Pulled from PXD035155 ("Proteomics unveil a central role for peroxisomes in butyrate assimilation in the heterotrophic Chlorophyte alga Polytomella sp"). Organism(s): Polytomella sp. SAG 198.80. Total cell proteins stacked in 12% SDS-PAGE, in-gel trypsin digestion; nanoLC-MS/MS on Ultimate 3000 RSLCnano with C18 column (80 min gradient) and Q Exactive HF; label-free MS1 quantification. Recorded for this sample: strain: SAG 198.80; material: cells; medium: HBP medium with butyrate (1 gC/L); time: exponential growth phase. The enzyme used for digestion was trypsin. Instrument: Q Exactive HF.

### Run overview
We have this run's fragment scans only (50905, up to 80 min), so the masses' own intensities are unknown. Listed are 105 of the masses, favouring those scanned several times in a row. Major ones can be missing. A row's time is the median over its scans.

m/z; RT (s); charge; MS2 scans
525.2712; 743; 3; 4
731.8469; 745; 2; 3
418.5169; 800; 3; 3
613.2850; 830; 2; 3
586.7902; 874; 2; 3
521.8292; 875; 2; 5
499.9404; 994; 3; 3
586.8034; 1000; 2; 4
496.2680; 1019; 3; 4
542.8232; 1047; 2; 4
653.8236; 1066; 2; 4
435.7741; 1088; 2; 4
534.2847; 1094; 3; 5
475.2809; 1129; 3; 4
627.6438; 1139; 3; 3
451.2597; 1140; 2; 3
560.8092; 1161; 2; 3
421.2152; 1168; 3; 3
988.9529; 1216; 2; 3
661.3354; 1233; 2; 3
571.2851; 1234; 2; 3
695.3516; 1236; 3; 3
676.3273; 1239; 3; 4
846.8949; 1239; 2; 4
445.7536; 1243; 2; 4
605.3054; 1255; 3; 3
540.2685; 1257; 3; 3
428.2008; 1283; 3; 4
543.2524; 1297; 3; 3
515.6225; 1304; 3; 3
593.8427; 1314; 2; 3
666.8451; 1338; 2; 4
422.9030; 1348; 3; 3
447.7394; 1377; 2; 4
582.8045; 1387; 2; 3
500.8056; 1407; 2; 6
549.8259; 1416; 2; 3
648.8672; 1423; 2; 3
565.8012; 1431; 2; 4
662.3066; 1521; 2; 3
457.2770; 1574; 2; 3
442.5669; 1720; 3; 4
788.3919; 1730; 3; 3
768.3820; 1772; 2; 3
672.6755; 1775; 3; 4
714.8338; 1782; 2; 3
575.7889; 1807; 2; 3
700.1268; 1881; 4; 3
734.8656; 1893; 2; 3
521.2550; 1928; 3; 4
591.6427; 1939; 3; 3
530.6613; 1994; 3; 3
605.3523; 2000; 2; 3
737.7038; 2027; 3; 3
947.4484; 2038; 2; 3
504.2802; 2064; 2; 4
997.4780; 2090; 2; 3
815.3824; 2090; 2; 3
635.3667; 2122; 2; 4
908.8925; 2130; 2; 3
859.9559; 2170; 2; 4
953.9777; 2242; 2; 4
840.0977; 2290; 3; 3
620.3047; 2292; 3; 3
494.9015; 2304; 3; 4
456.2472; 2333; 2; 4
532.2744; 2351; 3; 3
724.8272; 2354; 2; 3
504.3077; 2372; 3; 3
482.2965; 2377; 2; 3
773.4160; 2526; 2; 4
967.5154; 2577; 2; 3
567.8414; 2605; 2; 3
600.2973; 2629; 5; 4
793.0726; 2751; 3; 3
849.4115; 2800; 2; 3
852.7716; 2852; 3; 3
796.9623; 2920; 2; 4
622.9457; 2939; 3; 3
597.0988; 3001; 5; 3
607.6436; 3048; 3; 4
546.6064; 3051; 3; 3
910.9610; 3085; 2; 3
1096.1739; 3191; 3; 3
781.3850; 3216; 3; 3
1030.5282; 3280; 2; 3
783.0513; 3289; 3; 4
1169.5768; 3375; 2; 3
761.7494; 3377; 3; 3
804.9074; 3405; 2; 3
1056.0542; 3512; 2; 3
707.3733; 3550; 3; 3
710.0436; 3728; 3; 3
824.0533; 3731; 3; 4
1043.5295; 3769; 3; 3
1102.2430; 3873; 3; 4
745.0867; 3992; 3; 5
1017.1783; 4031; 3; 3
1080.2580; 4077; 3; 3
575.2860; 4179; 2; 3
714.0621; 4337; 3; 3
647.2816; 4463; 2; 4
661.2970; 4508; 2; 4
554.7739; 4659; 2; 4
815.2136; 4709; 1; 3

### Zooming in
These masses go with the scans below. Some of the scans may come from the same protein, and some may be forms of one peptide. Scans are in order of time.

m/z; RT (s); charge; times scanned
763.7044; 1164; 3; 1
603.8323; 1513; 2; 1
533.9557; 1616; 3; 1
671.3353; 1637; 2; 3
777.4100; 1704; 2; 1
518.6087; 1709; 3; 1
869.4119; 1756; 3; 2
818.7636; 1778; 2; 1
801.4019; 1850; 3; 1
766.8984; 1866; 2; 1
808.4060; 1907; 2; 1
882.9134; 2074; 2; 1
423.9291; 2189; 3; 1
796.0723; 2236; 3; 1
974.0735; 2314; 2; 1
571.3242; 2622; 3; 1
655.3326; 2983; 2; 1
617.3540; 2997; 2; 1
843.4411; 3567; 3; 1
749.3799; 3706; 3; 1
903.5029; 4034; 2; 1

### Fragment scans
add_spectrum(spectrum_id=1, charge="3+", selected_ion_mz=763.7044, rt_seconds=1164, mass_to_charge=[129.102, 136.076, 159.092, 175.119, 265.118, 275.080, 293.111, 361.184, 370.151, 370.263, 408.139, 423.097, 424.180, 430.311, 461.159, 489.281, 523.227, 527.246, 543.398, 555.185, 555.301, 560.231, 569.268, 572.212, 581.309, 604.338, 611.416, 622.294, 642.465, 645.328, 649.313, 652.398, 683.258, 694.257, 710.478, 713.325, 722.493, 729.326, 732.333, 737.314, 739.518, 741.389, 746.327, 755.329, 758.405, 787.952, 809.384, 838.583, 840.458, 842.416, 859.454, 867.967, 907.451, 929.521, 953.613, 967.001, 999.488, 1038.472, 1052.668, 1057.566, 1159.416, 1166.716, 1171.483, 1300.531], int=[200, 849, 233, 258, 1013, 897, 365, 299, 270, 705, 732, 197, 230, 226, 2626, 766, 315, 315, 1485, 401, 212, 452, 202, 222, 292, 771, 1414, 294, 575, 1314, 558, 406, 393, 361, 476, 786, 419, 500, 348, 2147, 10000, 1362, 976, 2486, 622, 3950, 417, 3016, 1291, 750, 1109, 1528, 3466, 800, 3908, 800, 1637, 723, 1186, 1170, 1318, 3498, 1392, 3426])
Ranked matches: none found

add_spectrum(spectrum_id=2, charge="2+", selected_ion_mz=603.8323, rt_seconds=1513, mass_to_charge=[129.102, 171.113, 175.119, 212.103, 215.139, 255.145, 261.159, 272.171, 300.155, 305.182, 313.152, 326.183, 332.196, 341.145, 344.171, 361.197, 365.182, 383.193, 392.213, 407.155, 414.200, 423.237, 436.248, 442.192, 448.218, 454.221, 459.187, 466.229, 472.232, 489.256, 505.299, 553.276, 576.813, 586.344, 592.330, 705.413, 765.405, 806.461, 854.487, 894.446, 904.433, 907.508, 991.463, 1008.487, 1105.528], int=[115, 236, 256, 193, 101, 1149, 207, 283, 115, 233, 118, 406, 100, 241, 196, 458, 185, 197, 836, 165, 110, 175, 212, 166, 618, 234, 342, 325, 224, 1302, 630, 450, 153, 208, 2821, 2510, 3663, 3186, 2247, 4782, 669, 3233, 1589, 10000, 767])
Ranked matches: {"EGLTTLSLSGTK": "secure"}
From: sulfate adenylyltransferase (PPAR00522_LOCUS951, A0A7S0UMV0, Polytomella parva)
Fragment annotation: 129.10 [y1-H2O], 300.16 [b3], 305.18 [y3], 383.19 [b4-H2O], 392.21 [y4], 505.30 [y5], 592.33 [y6], 705.41 [y7], 806.46 [y8], 907.51 [y9]

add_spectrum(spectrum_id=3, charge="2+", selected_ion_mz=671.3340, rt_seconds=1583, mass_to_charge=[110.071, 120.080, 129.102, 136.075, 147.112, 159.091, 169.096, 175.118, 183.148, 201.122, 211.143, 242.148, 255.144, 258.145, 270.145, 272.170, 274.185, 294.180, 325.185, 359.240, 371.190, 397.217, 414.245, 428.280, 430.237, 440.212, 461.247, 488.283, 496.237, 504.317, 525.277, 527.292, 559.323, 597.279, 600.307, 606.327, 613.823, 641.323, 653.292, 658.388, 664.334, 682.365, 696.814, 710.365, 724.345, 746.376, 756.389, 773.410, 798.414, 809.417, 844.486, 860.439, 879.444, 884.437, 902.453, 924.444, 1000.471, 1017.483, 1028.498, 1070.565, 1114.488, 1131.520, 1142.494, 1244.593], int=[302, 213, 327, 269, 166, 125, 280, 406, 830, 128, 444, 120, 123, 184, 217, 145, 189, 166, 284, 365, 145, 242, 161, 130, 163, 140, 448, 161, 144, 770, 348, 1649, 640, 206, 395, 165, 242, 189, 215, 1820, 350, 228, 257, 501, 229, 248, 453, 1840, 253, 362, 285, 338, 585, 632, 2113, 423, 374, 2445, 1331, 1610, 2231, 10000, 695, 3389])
Ranked matches: {"PLNDEDVAEALR": "secure"}
From: Cytochrome b-c1 complex subunit 7 (PPAR00522_LOCUS2184, A0A6U0U149, Polytomella parva)
Fragment annotation: 175.12 [y1], 183.15 [a2], 211.14 [b2], 325.19 [b3], 359.24 [y3], 371.19 [int(VAEA)], 440.21 [b4], 488.28 [y4], 559.32 [y5], 658.39 [y6], 756.39 [y7-NH3], 773.41 [y7], 884.44 [y8-H2O], 902.45 [y8], 1000.47 [y9-NH3], 1017.48 [y9], 1114.49 [y10-NH3], 1131.52 [y10], 1244.59 [y11]

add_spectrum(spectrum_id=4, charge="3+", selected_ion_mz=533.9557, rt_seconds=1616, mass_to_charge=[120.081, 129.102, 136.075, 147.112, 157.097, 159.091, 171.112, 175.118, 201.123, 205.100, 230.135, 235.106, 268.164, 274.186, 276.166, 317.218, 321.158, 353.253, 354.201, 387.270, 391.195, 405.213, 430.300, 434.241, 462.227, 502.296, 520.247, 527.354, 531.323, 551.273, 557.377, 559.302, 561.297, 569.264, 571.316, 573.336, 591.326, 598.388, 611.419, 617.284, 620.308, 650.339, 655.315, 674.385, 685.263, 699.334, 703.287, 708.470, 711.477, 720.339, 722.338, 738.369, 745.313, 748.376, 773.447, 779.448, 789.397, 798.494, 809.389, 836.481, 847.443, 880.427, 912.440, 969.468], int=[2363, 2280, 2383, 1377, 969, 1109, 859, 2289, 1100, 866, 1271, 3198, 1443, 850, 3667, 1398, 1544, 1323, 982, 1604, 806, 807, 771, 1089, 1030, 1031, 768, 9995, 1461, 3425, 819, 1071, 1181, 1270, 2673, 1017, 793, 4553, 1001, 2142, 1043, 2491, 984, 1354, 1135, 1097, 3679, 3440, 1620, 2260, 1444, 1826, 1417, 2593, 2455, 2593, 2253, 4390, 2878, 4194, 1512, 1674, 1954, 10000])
Ranked matches: {"TDDDKQVSLAPLGIK": "secure"}
From: Uncharacterized protein (PPAR00522_LOCUS9260, A0A7S0UYK4, Polytomella parva)
Fragment annotation: 129.10 [y1-H2O], 147.11 [y1], 268.16 [int(PLG)], 317.22 [y3], 430.30 [y4], 527.35 [y5], 598.39 [y6], 703.29 [b6], 711.48 [y7]

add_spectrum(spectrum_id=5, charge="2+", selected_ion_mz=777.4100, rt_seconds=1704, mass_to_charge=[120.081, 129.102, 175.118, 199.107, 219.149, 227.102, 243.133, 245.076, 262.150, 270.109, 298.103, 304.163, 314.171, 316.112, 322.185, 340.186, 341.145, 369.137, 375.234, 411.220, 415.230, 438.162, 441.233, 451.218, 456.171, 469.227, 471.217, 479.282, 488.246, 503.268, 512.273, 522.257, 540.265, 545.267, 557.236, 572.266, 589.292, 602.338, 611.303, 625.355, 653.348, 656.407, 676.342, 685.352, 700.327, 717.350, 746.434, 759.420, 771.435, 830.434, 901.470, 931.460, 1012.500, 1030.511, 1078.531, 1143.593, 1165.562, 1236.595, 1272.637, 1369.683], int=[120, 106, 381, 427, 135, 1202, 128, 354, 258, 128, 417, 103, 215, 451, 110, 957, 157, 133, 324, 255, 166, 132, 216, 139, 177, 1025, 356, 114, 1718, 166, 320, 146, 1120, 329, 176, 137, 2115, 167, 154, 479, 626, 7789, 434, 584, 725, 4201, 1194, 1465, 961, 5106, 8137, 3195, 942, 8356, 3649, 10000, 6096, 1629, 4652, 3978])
Ranked matches: {"IAPELEALQTPSER": "secure"}
From: Cytochrome b-c1 complex subunit 7 (PPAR00522_LOCUS2184, A0A6U0U149, Polytomella parva)
Fragment annotation: 175.12 [y1], 199.11 [int(TP)], 227.10 [int(PE)], 243.13 [int(EL)], 304.16 [y2], 314.17 [int(LEA)], 340.19 [int(PEL)], 411.22 [b4], 469.23 [int(PELE)], 471.22 [y4-NH3], 488.25 [y4], 540.27 [int(PELEA)], 572.27 [y5-NH3], 589.29 [y5], 625.36 [a6], 653.35 [b6], 676.34 [y12-H2O^2], 685.35 [y12^2], 700.33 [y6-NH3], 717.35 [y6], 830.43 [y7], 901.47 [y8], 1012.50 [y9-H2O], 1030.51 [y9], 1143.59 [y10], 1272.64 [y11], 1369.68 [y12]
Probable co-eluting peptide: EDAASFC(cam)DPALISR/2 at m/z 776.36, with 245.08 [b2], 262.15 [y2], 316.11 [b3], 375.23 [y3], 656.41 [y6], 771.44 [y7], 931.46 [y8], 1078.53 [y9], 1165.56 [y10], 1236.60 [y11]

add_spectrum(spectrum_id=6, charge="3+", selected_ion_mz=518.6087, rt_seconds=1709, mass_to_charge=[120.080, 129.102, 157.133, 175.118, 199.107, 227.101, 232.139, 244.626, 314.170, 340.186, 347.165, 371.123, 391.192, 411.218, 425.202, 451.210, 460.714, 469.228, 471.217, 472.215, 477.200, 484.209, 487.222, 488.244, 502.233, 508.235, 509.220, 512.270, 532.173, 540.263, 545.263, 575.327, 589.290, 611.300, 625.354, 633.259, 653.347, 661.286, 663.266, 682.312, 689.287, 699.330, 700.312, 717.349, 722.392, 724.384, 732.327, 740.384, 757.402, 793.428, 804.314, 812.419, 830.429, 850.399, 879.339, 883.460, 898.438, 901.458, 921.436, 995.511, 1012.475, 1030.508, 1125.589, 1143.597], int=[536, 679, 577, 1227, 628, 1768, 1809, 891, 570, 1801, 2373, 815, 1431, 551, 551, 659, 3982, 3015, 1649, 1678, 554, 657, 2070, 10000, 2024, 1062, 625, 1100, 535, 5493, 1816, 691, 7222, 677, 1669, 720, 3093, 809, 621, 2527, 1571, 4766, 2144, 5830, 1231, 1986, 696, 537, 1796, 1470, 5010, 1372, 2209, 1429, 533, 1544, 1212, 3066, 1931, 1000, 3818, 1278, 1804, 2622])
The same neutral mass as scan 5, at another charge and at about the same time. Recurring here: scan 5's b6, y1, y4, y5, y6, y7, y9 and y10.
Ranked matches: {"IAPELEALQTPSER": "secure"}
From: Cytochrome b-c1 complex subunit 7 (PPAR00522_LOCUS2184, A0A6U0U149, Polytomella parva)
Fragment annotation: 157.13 [a2], 175.12 [y1], 199.11 [int(TP)], 227.10 [int(PE)], 244.63 [y4^2], 314.17 [int(LEA)], 340.19 [int(PEL)], 391.19 [y3], 411.22 [b4], 469.23 [int(PELE)], 471.22 [y4-NH3], 488.24 [y4], 540.26 [int(PELEA)], 589.29 [y5], 625.35 [a6], 653.35 [b6], 699.33 [y6-H2O], 717.35 [y6], 724.38 [b7], 812.42 [y7-H2O], 830.43 [y7], 883.46 [y8-H2O], 1030.51 [y9], 1125.59 [y10-H2O], 1143.60 [y10]

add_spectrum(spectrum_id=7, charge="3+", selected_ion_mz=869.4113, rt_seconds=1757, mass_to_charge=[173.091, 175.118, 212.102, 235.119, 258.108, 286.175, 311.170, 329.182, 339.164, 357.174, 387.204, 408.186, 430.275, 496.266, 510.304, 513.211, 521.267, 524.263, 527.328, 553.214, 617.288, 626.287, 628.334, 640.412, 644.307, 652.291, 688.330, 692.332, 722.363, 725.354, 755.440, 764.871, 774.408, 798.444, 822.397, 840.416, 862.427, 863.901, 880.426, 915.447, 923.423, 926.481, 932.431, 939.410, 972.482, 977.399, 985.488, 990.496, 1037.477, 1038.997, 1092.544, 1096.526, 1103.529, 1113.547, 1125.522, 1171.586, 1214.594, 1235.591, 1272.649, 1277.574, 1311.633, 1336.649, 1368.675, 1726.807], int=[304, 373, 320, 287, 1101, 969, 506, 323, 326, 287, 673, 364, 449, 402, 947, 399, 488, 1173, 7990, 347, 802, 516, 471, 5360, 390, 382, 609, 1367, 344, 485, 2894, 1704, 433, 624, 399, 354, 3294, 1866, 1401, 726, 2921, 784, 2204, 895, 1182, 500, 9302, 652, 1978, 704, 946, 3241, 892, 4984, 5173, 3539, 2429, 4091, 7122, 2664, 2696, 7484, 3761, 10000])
Ranked matches: {"EGAVC(pam)LVHPTC(cam)GPTQDDDIPGVVR": "favoured"}
From: sulfate adenylyltransferase (PPAR00522_LOCUS951, A0A7S0UMV0, Polytomella parva), if the peptide is right
Fragment annotation: 175.12 [y1], 235.12 [int(HP)], 258.11 [b3], 329.18 [a4], 339.16 [b4-H2O], 357.17 [b4], 387.20 [int(VC(pam)L)], 430.28 [y4], 510.30 [y5-NH3], 513.21 [b5-H2O], 524.26 [int(C(pam)LVH)], 527.33 [y5], 626.29 [b6-H2O], 640.41 [y6], 644.31 [b6], 725.35 [b7-H2O], 755.44 [y7], 862.43 [b8-H2O], 863.90 [y16^2], 880.43 [b8], 923.42 [y17-H2O^2], 932.43 [y17^2], 985.49 [y9], 1096.53 [y10-NH3], 1113.55 [y10], 1125.52 [y20^2], 1214.59 [y11], 1277.57 [b12-H2O], 1311.63 [y12], 1368.68 [y13], 1726.81 [y16]

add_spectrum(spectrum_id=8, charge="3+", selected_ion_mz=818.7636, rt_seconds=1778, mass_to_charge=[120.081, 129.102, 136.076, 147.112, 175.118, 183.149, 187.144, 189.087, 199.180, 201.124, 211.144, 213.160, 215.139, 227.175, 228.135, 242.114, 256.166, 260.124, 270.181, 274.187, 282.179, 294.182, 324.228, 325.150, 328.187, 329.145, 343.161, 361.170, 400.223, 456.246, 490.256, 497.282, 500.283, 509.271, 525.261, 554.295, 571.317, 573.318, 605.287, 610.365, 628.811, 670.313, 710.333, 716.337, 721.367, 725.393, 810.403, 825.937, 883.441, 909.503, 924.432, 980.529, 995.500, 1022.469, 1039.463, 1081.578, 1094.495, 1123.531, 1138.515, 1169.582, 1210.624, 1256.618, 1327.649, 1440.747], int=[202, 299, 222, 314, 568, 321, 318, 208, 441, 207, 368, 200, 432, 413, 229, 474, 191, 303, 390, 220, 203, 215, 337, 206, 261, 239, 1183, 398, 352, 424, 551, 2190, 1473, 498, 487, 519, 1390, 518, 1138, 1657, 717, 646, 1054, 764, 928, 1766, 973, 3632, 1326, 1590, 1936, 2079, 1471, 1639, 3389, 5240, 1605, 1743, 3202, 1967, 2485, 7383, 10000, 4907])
Ranked matches: {"TSATIASTAPIIASSSSSHLAPEVR": "secure"}
From: Selenoprotein O (PPAR00522_LOCUS13119, A0A7S0V537, Polytomella parva)
Fragment annotation: 175.12 [y1], 183.15 [int(PI-CO)], 187.14 [int(TI-CO)], 189.09 [b2], 199.18 [int(II-CO)], 211.14 [int(PI)], 215.14 [int(TI)], 227.18 [int(II)], 242.11 [b3-H2O], 260.12 [b3], 274.19 [y2], 282.18 [int(API)], 324.23 [int(PII)], 343.16 [b4-H2O], 361.17 [b4], 456.25 [b5-H2O], 500.28 [y4], 554.30 [y5-NH3], 571.32 [y5], 628.81 [y12^2], 825.94 [y16^2], 883.44 [b10-H2O], 1169.58 [y11], 1256.62 [y12], 1327.65 [y13], 1440.75 [y14]

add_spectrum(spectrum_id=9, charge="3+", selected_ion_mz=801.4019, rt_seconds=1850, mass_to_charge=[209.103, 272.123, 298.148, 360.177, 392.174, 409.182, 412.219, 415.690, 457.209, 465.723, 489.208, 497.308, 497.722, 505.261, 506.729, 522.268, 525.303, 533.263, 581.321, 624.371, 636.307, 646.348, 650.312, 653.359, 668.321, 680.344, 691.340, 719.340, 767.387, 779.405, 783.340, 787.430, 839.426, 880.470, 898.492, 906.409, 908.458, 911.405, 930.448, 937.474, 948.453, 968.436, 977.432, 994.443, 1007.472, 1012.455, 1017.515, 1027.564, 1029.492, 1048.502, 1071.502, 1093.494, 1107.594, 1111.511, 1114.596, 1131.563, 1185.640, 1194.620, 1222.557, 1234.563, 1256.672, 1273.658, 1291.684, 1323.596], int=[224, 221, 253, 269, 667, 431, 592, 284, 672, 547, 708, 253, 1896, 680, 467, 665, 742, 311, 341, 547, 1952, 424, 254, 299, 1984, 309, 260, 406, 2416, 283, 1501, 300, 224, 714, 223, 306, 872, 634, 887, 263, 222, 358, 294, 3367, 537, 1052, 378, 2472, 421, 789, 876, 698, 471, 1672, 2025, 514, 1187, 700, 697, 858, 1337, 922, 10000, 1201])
Ranked matches: {"HAAELNM(ox)QTVPSLNIVYTEQK": "secure"}
From: sulfate adenylyltransferase (PPAR00522_LOCUS951, A0A7S0UMV0, Polytomella parva)
Fragment annotation: 209.10 [b2], 272.12 [int(AAE)], 392.17 [b7^2], 409.18 [b4], 412.22 [int(PSLN)], 497.72 [b9-H2O^2], 505.26 [y4], 506.73 [b9^2], 522.27 [b5], 525.30 [int(PSLNI)], 624.37 [int(PSLNIV)], 636.31 [b6], 646.35 [y11^2], 650.31 [y5-H2O], 668.32 [y5], 719.34 [b7-CH4SO], 767.39 [y6], 783.34 [b7], 880.47 [y7], 911.41 [b8], 948.45 [b9-CH4SO], 994.44 [b9-H2O], 1012.46 [b9], 1093.49 [b10-H2O], 1107.59 [y9], 1111.51 [b10], 1194.62 [y10], 1273.66 [y11-H2O], 1291.68 [y11]

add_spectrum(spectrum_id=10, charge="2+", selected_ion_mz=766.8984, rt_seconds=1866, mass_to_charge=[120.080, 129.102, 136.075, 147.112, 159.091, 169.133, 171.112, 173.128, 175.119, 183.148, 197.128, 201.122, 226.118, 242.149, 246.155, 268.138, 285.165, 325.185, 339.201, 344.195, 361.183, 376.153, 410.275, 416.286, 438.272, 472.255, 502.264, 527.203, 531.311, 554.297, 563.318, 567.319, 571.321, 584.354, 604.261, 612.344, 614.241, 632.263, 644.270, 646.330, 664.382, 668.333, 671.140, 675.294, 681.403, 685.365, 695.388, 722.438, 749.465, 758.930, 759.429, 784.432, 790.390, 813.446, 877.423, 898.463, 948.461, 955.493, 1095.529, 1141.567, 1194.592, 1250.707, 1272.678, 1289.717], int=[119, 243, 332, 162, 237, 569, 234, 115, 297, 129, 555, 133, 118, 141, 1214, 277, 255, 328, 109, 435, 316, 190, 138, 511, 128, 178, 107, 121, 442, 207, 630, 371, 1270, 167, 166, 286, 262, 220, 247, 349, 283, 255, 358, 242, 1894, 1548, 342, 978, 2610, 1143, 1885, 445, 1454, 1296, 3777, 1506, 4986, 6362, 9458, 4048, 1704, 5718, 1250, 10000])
Ranked matches: {"IGAPVFASGSDDGLVK": "secure"}
From: Uncharacterized protein (PPAR00522_LOCUS9260, A0A7S0UYK4, Polytomella parva)
Fragment annotation: 120.08 [immonium F], 129.10 [y1-H2O], 147.11 [y1], 171.11 [b2], 226.12 [int(GAP)], 242.15 [b3], 325.19 [int(GAPV)], 339.20 [b4], 344.20 [int(PVF)], 410.28 [a5], 416.29 [y4], 438.27 [b5], 502.26 [int(PVFAS)], 531.31 [y5], 790.39 [y8], 877.42 [y9], 948.46 [y10], 1095.53 [y11], 1194.59 [y12]

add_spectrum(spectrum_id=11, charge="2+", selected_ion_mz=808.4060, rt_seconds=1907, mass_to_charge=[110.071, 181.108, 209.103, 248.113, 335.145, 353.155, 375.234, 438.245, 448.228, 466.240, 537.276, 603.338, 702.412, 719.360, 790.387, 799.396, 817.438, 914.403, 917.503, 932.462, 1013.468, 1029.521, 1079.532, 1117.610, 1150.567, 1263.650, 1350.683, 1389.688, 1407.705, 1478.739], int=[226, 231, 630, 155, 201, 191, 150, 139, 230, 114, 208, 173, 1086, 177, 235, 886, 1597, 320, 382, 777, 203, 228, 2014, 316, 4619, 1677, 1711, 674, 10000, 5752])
Ranked matches: {"HAGSIAFDDVVEISR": "secure"}
From: 60S ribosomal protein L12 (PPAR00522_LOCUS17377, A0A7S0YN76, Polytomella parva)
Fragment annotation: 110.07 [immonium H], 181.11 [a2], 209.10 [b2], 248.11 [b3-H2O], 335.15 [b4-H2O], 353.16 [b4], 375.23 [y3], 438.25 [a5], 448.23 [b5-H2O], 466.24 [b5], 537.28 [b6], 603.34 [y5], 702.41 [y6], 799.40 [parent-H2O^2], 817.44 [y7], 914.40 [b9], 932.46 [y8], 1013.47 [b10], 1079.53 [y9], 1150.57 [y10], 1263.65 [y11], 1350.68 [y12], 1389.69 [y13-H2O], 1407.71 [y13], 1478.74 [y14]

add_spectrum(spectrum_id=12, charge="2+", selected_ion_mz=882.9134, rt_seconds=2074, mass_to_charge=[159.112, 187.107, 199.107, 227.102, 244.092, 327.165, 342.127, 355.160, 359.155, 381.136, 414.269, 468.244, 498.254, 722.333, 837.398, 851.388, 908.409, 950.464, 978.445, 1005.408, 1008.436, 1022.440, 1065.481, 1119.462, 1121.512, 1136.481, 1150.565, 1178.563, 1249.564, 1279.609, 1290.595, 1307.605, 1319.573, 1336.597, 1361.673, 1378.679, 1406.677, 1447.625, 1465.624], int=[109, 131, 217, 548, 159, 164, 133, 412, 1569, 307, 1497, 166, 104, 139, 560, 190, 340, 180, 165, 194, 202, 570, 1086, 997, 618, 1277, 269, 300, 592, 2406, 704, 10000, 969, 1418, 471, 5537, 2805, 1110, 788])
Ranked matches: {"SVIESINNGEIEVPEN with a sodium ion in place of a proton (+21.982 Da) (unlocalised)": "probable"}
From: 60S ribosomal protein L12 (PPAR00522_LOCUS17377, A0A7S0YN76, Polytomella parva)
Fragment annotation: 159.11 [a2], 187.11 [b2], 199.11 [int(PE-CO)], 227.10 [int(PE)], 244.09 [y2-H2O], 342.13 [y3-NH3], 359.16 [y3], 498.25 [b5-H2O], 722.33 [y6], 1005.41 [y9-NH3], 1022.44 [y9], 1119.46 [y10-NH3], 1136.48 [y10], 1249.56 [y11], 1279.61 [a12], 1307.61 [b12], 1319.57 [y12-NH3], 1336.60 [y12], 1378.68 [a13], 1406.68 [b13], 1447.63 [y13-H2O]

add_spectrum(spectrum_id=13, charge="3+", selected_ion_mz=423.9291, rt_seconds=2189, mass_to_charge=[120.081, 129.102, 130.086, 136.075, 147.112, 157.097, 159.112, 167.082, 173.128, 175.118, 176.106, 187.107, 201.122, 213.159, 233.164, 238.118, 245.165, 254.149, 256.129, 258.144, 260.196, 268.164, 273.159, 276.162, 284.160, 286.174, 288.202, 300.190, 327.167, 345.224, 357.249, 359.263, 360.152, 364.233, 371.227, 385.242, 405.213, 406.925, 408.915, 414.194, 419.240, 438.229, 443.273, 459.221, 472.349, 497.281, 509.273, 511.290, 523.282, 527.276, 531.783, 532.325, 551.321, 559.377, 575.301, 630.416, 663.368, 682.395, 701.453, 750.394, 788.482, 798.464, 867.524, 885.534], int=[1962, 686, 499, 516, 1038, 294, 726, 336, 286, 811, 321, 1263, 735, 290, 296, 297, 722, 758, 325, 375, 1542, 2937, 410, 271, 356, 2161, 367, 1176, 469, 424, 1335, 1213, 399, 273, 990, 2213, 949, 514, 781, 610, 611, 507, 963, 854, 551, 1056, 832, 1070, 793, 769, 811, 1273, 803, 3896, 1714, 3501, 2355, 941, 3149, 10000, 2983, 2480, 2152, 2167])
Ranked matches: {"VSVVPSAASLVIK": "secure"}
From: 60S ribosomal protein L12 (PPAR00522_LOCUS17377, A0A7S0YN76, Polytomella parva)
Fragment annotation: 129.10 [y1-H2O], 130.09 [y1-NH3], 147.11 [y1], 159.11 [a2], 173.13 [int(SL-CO)], 187.11 [b2], 201.12 [int(SL)], 213.16 [int(LV)], 238.12 [int(PSA-H2O)], 256.13 [int(PSA)], 260.20 [y2], 268.16 [b3-H2O], 284.16 [int(VPS)], 286.17 [b3], 300.19 [int(SLV)], 327.17 [int(PSAA)], 357.25 [a4], 359.26 [y3], 371.23 [int(ASLV)], 385.24 [b4], 414.19 [int(PSAAS)], 443.27 [y9^2], 472.35 [y4], 551.32 [b6-H2O], 559.38 [y5], 630.42 [y6], 701.45 [y7], 788.48 [y8], 867.52 [y9-H2O], 885.53 [y9]

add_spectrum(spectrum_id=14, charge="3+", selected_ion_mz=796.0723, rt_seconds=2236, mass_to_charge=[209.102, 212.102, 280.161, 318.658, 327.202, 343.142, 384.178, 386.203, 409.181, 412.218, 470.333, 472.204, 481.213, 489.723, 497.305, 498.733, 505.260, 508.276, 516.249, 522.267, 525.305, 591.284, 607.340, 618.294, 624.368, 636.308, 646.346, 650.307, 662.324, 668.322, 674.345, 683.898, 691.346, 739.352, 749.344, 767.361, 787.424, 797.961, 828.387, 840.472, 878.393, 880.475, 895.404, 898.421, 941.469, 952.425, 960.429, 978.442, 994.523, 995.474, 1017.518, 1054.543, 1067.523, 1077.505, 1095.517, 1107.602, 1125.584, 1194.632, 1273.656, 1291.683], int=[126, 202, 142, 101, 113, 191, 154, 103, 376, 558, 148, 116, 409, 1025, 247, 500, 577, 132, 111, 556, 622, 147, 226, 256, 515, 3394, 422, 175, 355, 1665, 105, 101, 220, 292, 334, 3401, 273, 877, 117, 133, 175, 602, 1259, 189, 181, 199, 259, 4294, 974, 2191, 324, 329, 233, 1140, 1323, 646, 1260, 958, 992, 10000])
Relative to scan 9, the neutral mass is about 15.99 Da lighter. Shared peaks include scan 9's b6, y4, y5, y7, y9, y10, y11 and y11^2. Shifted by that mass, divided by the ion's charge: that scan's b7^2 to 384.18, b8 to 895.40, b9^2 to 498.73, b10 to 1095.52.
Ranked matches: {"HAAELNMQTVPSLNIVYTEQK": "secure"}
From: sulfate adenylyltransferase (PPAR00522_LOCUS951, A0A7S0UMV0, Polytomella parva)
Fragment annotation: 209.10 [b2], 318.66 [b6^2], 327.20 [int(NIV)], 384.18 [b7^2], 386.20 [y3-H2O], 409.18 [b4], 412.22 [int(PSLN)], 489.72 [b9-H2O^2], 498.73 [b9^2], 505.26 [y4], 522.27 [b5], 525.31 [int(PSLNI)], 618.29 [b6-H2O], 624.37 [int(PSLNIV)], 636.31 [b6], 646.35 [y11^2], 650.31 [y5-H2O], 668.32 [y5], 749.34 [b7-H2O], 880.48 [y7], 895.40 [b8], 941.47 [b17^2], 978.44 [b9-H2O], 994.52 [y8], 1067.52 [a10], 1077.51 [b10-H2O], 1095.52 [b10], 1107.60 [y9], 1194.63 [y10], 1291.68 [y11]

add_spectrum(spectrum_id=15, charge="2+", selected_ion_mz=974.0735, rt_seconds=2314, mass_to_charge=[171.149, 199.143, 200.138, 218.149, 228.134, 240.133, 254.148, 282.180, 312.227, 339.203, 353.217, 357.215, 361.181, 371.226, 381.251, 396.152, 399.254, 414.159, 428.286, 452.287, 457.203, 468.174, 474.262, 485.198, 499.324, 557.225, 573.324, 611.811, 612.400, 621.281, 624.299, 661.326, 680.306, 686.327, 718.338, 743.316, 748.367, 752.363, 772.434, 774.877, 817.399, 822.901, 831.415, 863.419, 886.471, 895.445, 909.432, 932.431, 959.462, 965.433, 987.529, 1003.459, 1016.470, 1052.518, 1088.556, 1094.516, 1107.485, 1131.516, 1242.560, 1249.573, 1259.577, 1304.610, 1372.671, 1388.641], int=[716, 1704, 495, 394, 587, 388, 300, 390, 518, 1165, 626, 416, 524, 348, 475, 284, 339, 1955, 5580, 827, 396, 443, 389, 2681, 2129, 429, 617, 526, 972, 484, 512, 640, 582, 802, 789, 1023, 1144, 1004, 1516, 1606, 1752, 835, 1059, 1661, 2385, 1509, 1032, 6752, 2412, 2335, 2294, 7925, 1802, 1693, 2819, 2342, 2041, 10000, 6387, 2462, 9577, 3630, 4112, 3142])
Ranked matches: not identified

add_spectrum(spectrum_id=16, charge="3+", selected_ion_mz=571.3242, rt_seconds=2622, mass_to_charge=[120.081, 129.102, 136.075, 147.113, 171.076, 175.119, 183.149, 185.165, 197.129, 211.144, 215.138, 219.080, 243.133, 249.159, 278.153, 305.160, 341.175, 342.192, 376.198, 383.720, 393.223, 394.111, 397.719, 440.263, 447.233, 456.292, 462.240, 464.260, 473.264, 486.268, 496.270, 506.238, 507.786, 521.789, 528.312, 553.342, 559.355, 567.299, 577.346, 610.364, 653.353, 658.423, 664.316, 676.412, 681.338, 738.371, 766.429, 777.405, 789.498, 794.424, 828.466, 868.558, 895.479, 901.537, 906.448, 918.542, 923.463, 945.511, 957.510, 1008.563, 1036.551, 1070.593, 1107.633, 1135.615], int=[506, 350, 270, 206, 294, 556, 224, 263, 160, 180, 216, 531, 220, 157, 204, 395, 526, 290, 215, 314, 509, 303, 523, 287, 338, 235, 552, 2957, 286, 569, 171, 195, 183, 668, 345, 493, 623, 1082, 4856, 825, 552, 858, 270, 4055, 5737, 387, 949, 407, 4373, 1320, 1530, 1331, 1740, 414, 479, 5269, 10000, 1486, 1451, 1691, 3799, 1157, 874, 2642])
Ranked matches: unassigned

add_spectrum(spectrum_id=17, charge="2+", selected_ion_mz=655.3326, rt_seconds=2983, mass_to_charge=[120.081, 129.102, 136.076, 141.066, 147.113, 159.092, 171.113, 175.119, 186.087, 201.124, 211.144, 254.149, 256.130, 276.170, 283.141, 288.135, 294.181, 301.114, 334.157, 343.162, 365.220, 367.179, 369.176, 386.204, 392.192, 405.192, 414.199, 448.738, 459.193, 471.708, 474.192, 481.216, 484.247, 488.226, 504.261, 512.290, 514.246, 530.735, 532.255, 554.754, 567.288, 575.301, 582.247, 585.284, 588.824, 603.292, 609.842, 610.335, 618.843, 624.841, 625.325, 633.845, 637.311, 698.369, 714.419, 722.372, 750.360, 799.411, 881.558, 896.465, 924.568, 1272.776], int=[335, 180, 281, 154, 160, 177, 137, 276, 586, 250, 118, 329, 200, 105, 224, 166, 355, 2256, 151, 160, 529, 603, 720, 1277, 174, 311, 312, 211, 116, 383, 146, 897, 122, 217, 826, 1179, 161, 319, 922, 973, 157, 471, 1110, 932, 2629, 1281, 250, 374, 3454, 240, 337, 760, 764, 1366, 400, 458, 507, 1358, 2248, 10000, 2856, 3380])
Ranked matches: {"GGADIPTWFAFK": "secure"}
From: sulfate adenylyltransferase (PPAR00522_LOCUS951, A0A7S0UMV0, Polytomella parva)
Fragment annotation: 120.08 [immonium F], 129.10 [y1-H2O], 147.11 [y1], 159.09 [immonium W], 186.09 [b3], 276.17 [y2-H2O], 294.18 [y2], 301.11 [b4], 365.22 [y3], 386.20 [a5], 405.19 [int(WFA)], 414.20 [b5], 448.74 [y7^2], 512.29 [y4], 532.26 [int(PTWF)], 603.29 [int(PTWFA)], 698.37 [y5], 750.36 [int(PTWFAF)], 799.41 [y6], 896.47 [y7]

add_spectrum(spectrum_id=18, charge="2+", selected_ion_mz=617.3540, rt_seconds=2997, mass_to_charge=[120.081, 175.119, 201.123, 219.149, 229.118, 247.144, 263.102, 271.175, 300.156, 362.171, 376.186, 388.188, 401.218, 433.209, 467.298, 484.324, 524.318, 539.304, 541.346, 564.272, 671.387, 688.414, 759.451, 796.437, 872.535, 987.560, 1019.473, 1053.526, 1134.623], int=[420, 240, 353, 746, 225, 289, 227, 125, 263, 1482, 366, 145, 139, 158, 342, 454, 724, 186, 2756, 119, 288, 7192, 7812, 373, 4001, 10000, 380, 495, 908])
Ranked matches: {"VFDLAFGPVIR": "secure"}
From: Cytochrome b-c1 complex subunit 7 (PPAR00522_LOCUS2184, A0A6U0U149, Polytomella parva)
Fragment annotation: 120.08 [immonium F], 175.12 [y1], 201.12 [int(DL-CO)], 219.15 [a2], 229.12 [int(DL)], 247.14 [b2], 263.10 [int(FD)], 271.18 [y5^2], 300.16 [int(DLA)], 362.17 [b3], 376.19 [int(FDL)], 401.22 [int(FGPV)], 467.30 [y4-NH3], 484.32 [y4], 524.32 [y5-NH3], 541.35 [y5], 671.39 [y6-NH3], 688.41 [y6], 759.45 [y7], 872.54 [y8], 987.56 [y9], 1134.62 [y10]

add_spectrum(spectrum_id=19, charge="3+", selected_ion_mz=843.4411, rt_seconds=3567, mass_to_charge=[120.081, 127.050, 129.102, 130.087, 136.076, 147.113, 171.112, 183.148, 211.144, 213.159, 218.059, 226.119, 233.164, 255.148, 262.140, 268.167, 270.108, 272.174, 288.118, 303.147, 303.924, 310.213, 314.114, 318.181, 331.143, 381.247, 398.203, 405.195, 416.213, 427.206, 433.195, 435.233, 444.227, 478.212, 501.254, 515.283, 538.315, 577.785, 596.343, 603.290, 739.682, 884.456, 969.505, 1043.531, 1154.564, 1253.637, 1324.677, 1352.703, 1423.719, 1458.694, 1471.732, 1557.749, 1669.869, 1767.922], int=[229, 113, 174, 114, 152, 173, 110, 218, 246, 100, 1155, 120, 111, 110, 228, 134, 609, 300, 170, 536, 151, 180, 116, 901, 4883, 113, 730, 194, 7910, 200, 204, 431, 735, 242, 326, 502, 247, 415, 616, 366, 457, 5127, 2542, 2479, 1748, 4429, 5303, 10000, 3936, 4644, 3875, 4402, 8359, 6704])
Ranked matches: {"C(cam)GLLFGLPIVLDTDREDVVPGDK": "secure"}
From: sulfate adenylyltransferase (PPAR00522_LOCUS951, A0A7S0UMV0, Polytomella parva)
Fragment annotation: 120.08 [immonium F], 129.10 [y1-H2O], 130.09 [y1-NH3], 147.11 [y1], 171.11 [int(GL)], 183.15 [int(LP-CO)], 211.14 [int(LP)], 213.16 [int(IV)], 218.06 [b2], 262.14 [y2], 268.17 [int(GLP)], 270.11 [int(PGD)], 303.15 [a3], 310.21 [int(PIV)], 318.18 [int(LFG)], 331.14 [b3], 381.25 [int(GLPI)], 398.20 [y4-H2O], 416.21 [y4], 444.23 [b4], 515.28 [y5], 596.34 [y6-H2O], 884.46 [y16^2], 969.51 [y18^2], 1458.69 [y13], 1557.75 [y14], 1767.92 [y16]

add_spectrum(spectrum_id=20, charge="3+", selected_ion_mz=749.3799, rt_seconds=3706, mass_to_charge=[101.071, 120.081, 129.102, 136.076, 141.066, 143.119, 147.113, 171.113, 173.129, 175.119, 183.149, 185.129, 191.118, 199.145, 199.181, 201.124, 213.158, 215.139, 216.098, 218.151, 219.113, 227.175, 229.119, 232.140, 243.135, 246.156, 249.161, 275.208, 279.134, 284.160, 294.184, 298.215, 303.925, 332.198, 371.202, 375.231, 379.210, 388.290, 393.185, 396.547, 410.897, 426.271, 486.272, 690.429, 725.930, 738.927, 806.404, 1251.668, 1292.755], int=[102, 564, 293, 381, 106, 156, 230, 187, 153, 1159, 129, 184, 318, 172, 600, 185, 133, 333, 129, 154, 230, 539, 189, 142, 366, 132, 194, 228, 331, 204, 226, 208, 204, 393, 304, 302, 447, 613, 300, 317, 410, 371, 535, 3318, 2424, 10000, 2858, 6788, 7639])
Ranked matches: no reliable match

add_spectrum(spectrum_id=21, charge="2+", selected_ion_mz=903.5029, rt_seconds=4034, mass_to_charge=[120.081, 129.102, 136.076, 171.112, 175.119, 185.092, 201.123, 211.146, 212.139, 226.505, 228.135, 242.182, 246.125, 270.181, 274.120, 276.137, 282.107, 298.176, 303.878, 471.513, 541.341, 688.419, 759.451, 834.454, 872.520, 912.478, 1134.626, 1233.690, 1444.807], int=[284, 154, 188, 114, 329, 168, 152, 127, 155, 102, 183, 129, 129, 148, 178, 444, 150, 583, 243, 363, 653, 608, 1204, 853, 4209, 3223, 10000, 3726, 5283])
Relative to scan 18, this peptide measures about 572.30 Da heavier. Recurring here: that scan's y1, y5, y6, y7, y8 and y10.
Ranked matches: {"(ac)-AAIM(ox)KVFDLAFGPVIR": "secure"}
From: Cytochrome b-c1 complex subunit 7 (PPAR00522_LOCUS2184, A0A6U0U149, Polytomella parva)
Fragment annotation: 120.08 [immonium F], 175.12 [y1], 185.09 [b2], 270.18 [a3], 276.14 [int(M(ox)K)], 298.18 [b3], 541.34 [y5], 688.42 [y6], 759.45 [y7], 872.52 [y8], 1134.63 [y10], 1233.69 [y11]

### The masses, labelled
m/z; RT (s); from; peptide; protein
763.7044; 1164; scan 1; unassigned; -
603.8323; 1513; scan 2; EGLTTLSLSGTK; sulfate adenylyltransferase (A0A7S0UMV0)
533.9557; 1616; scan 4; TDDDKQVSLAPLGIK; Uncharacterized protein (A0A7S0UYK4)
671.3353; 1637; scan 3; PLNDEDVAEALR; Cytochrome b-c1 complex subunit 7 (A0A6U0U149)
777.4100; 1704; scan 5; IAPELEALQTPSER; Cytochrome b-c1 complex subunit 7 (A0A6U0U149)
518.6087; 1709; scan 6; IAPELEALQTPSER; Cytochrome b-c1 complex subunit 7 (A0A6U0U149)
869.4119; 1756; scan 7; EGAVC(pam)LVHPTC(cam)GPTQDDDIPGVVR (uncertain); sulfate adenylyltransferase (A0A7S0UMV0), if the peptide is right
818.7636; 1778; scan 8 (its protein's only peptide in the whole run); TSATIASTAPIIASSSSSHLAPEVR; Selenoprotein O (A0A7S0V537) (rests on one peptide)
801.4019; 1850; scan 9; HAAELNM(ox)QTVPSLNIVYTEQK; sulfate adenylyltransferase (A0A7S0UMV0)
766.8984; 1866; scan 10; IGAPVFASGSDDGLVK; Uncharacterized protein (A0A7S0UYK4)
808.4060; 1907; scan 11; HAGSIAFDDVVEISR; 60S ribosomal protein L12 (A0A7S0YN76)
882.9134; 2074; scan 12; SVIESINNGEIEVPEN with a sodium ion in place of a proton (+21.982 Da) (unlocalised); 60S ribosomal protein L12 (A0A7S0YN76)
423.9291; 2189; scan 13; VSVVPSAASLVIK; 60S ribosomal protein L12 (A0A7S0YN76)
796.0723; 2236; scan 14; HAAELNMQTVPSLNIVYTEQK; sulfate adenylyltransferase (A0A7S0UMV0)
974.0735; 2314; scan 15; unassigned; -
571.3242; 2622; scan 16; unassigned; -
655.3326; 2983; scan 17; GGADIPTWFAFK; sulfate adenylyltransferase (A0A7S0UMV0)
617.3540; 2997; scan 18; VFDLAFGPVIR; Cytochrome b-c1 complex subunit 7 (A0A6U0U149)
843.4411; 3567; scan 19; C(cam)GLLFGLPIVLDTDREDVVPGDK; sulfate adenylyltransferase (A0A7S0UMV0)
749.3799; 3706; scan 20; unassigned; -
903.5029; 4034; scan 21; (ac)-AAIM(ox)KVFDLAFGPVIR; Cytochrome b-c1 complex subunit 7 (A0A6U0U149)

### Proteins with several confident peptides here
- Scans 2, 9, 14, 17 and 19: 4 peptides of sulfate adenylyltransferase (PPAR00522_LOCUS951, A0A7S0UMV0, Polytomella parva). These scans cover residues 127-149, 364-384, 395-406 and 413-424 of its 437 residues. Scan 7 may belong here too.
- Scans 3, 5, 6, 18 and 21: 4 peptides of Cytochrome b-c1 complex subunit 7 (PPAR00522_LOCUS2184, A0A6U0U149, Polytomella parva). These scans cover residues 2-17, 40-51 and 78-91 of its 122 residues.
- Scans 4 and 10: 2 peptides of Uncharacterized protein (PPAR00522_LOCUS9260, A0A7S0UYK4, Polytomella parva). These scans cover residues 27-41 and 153-168 of its 239 residues.
- Scans 11, 12 and 13: 3 peptides of 60S ribosomal protein L12 (PPAR00522_LOCUS17377, A0A7S0YN76, Polytomella parva). These scans cover residues 72-84, 101-115 and 151-166 of its 166 residues.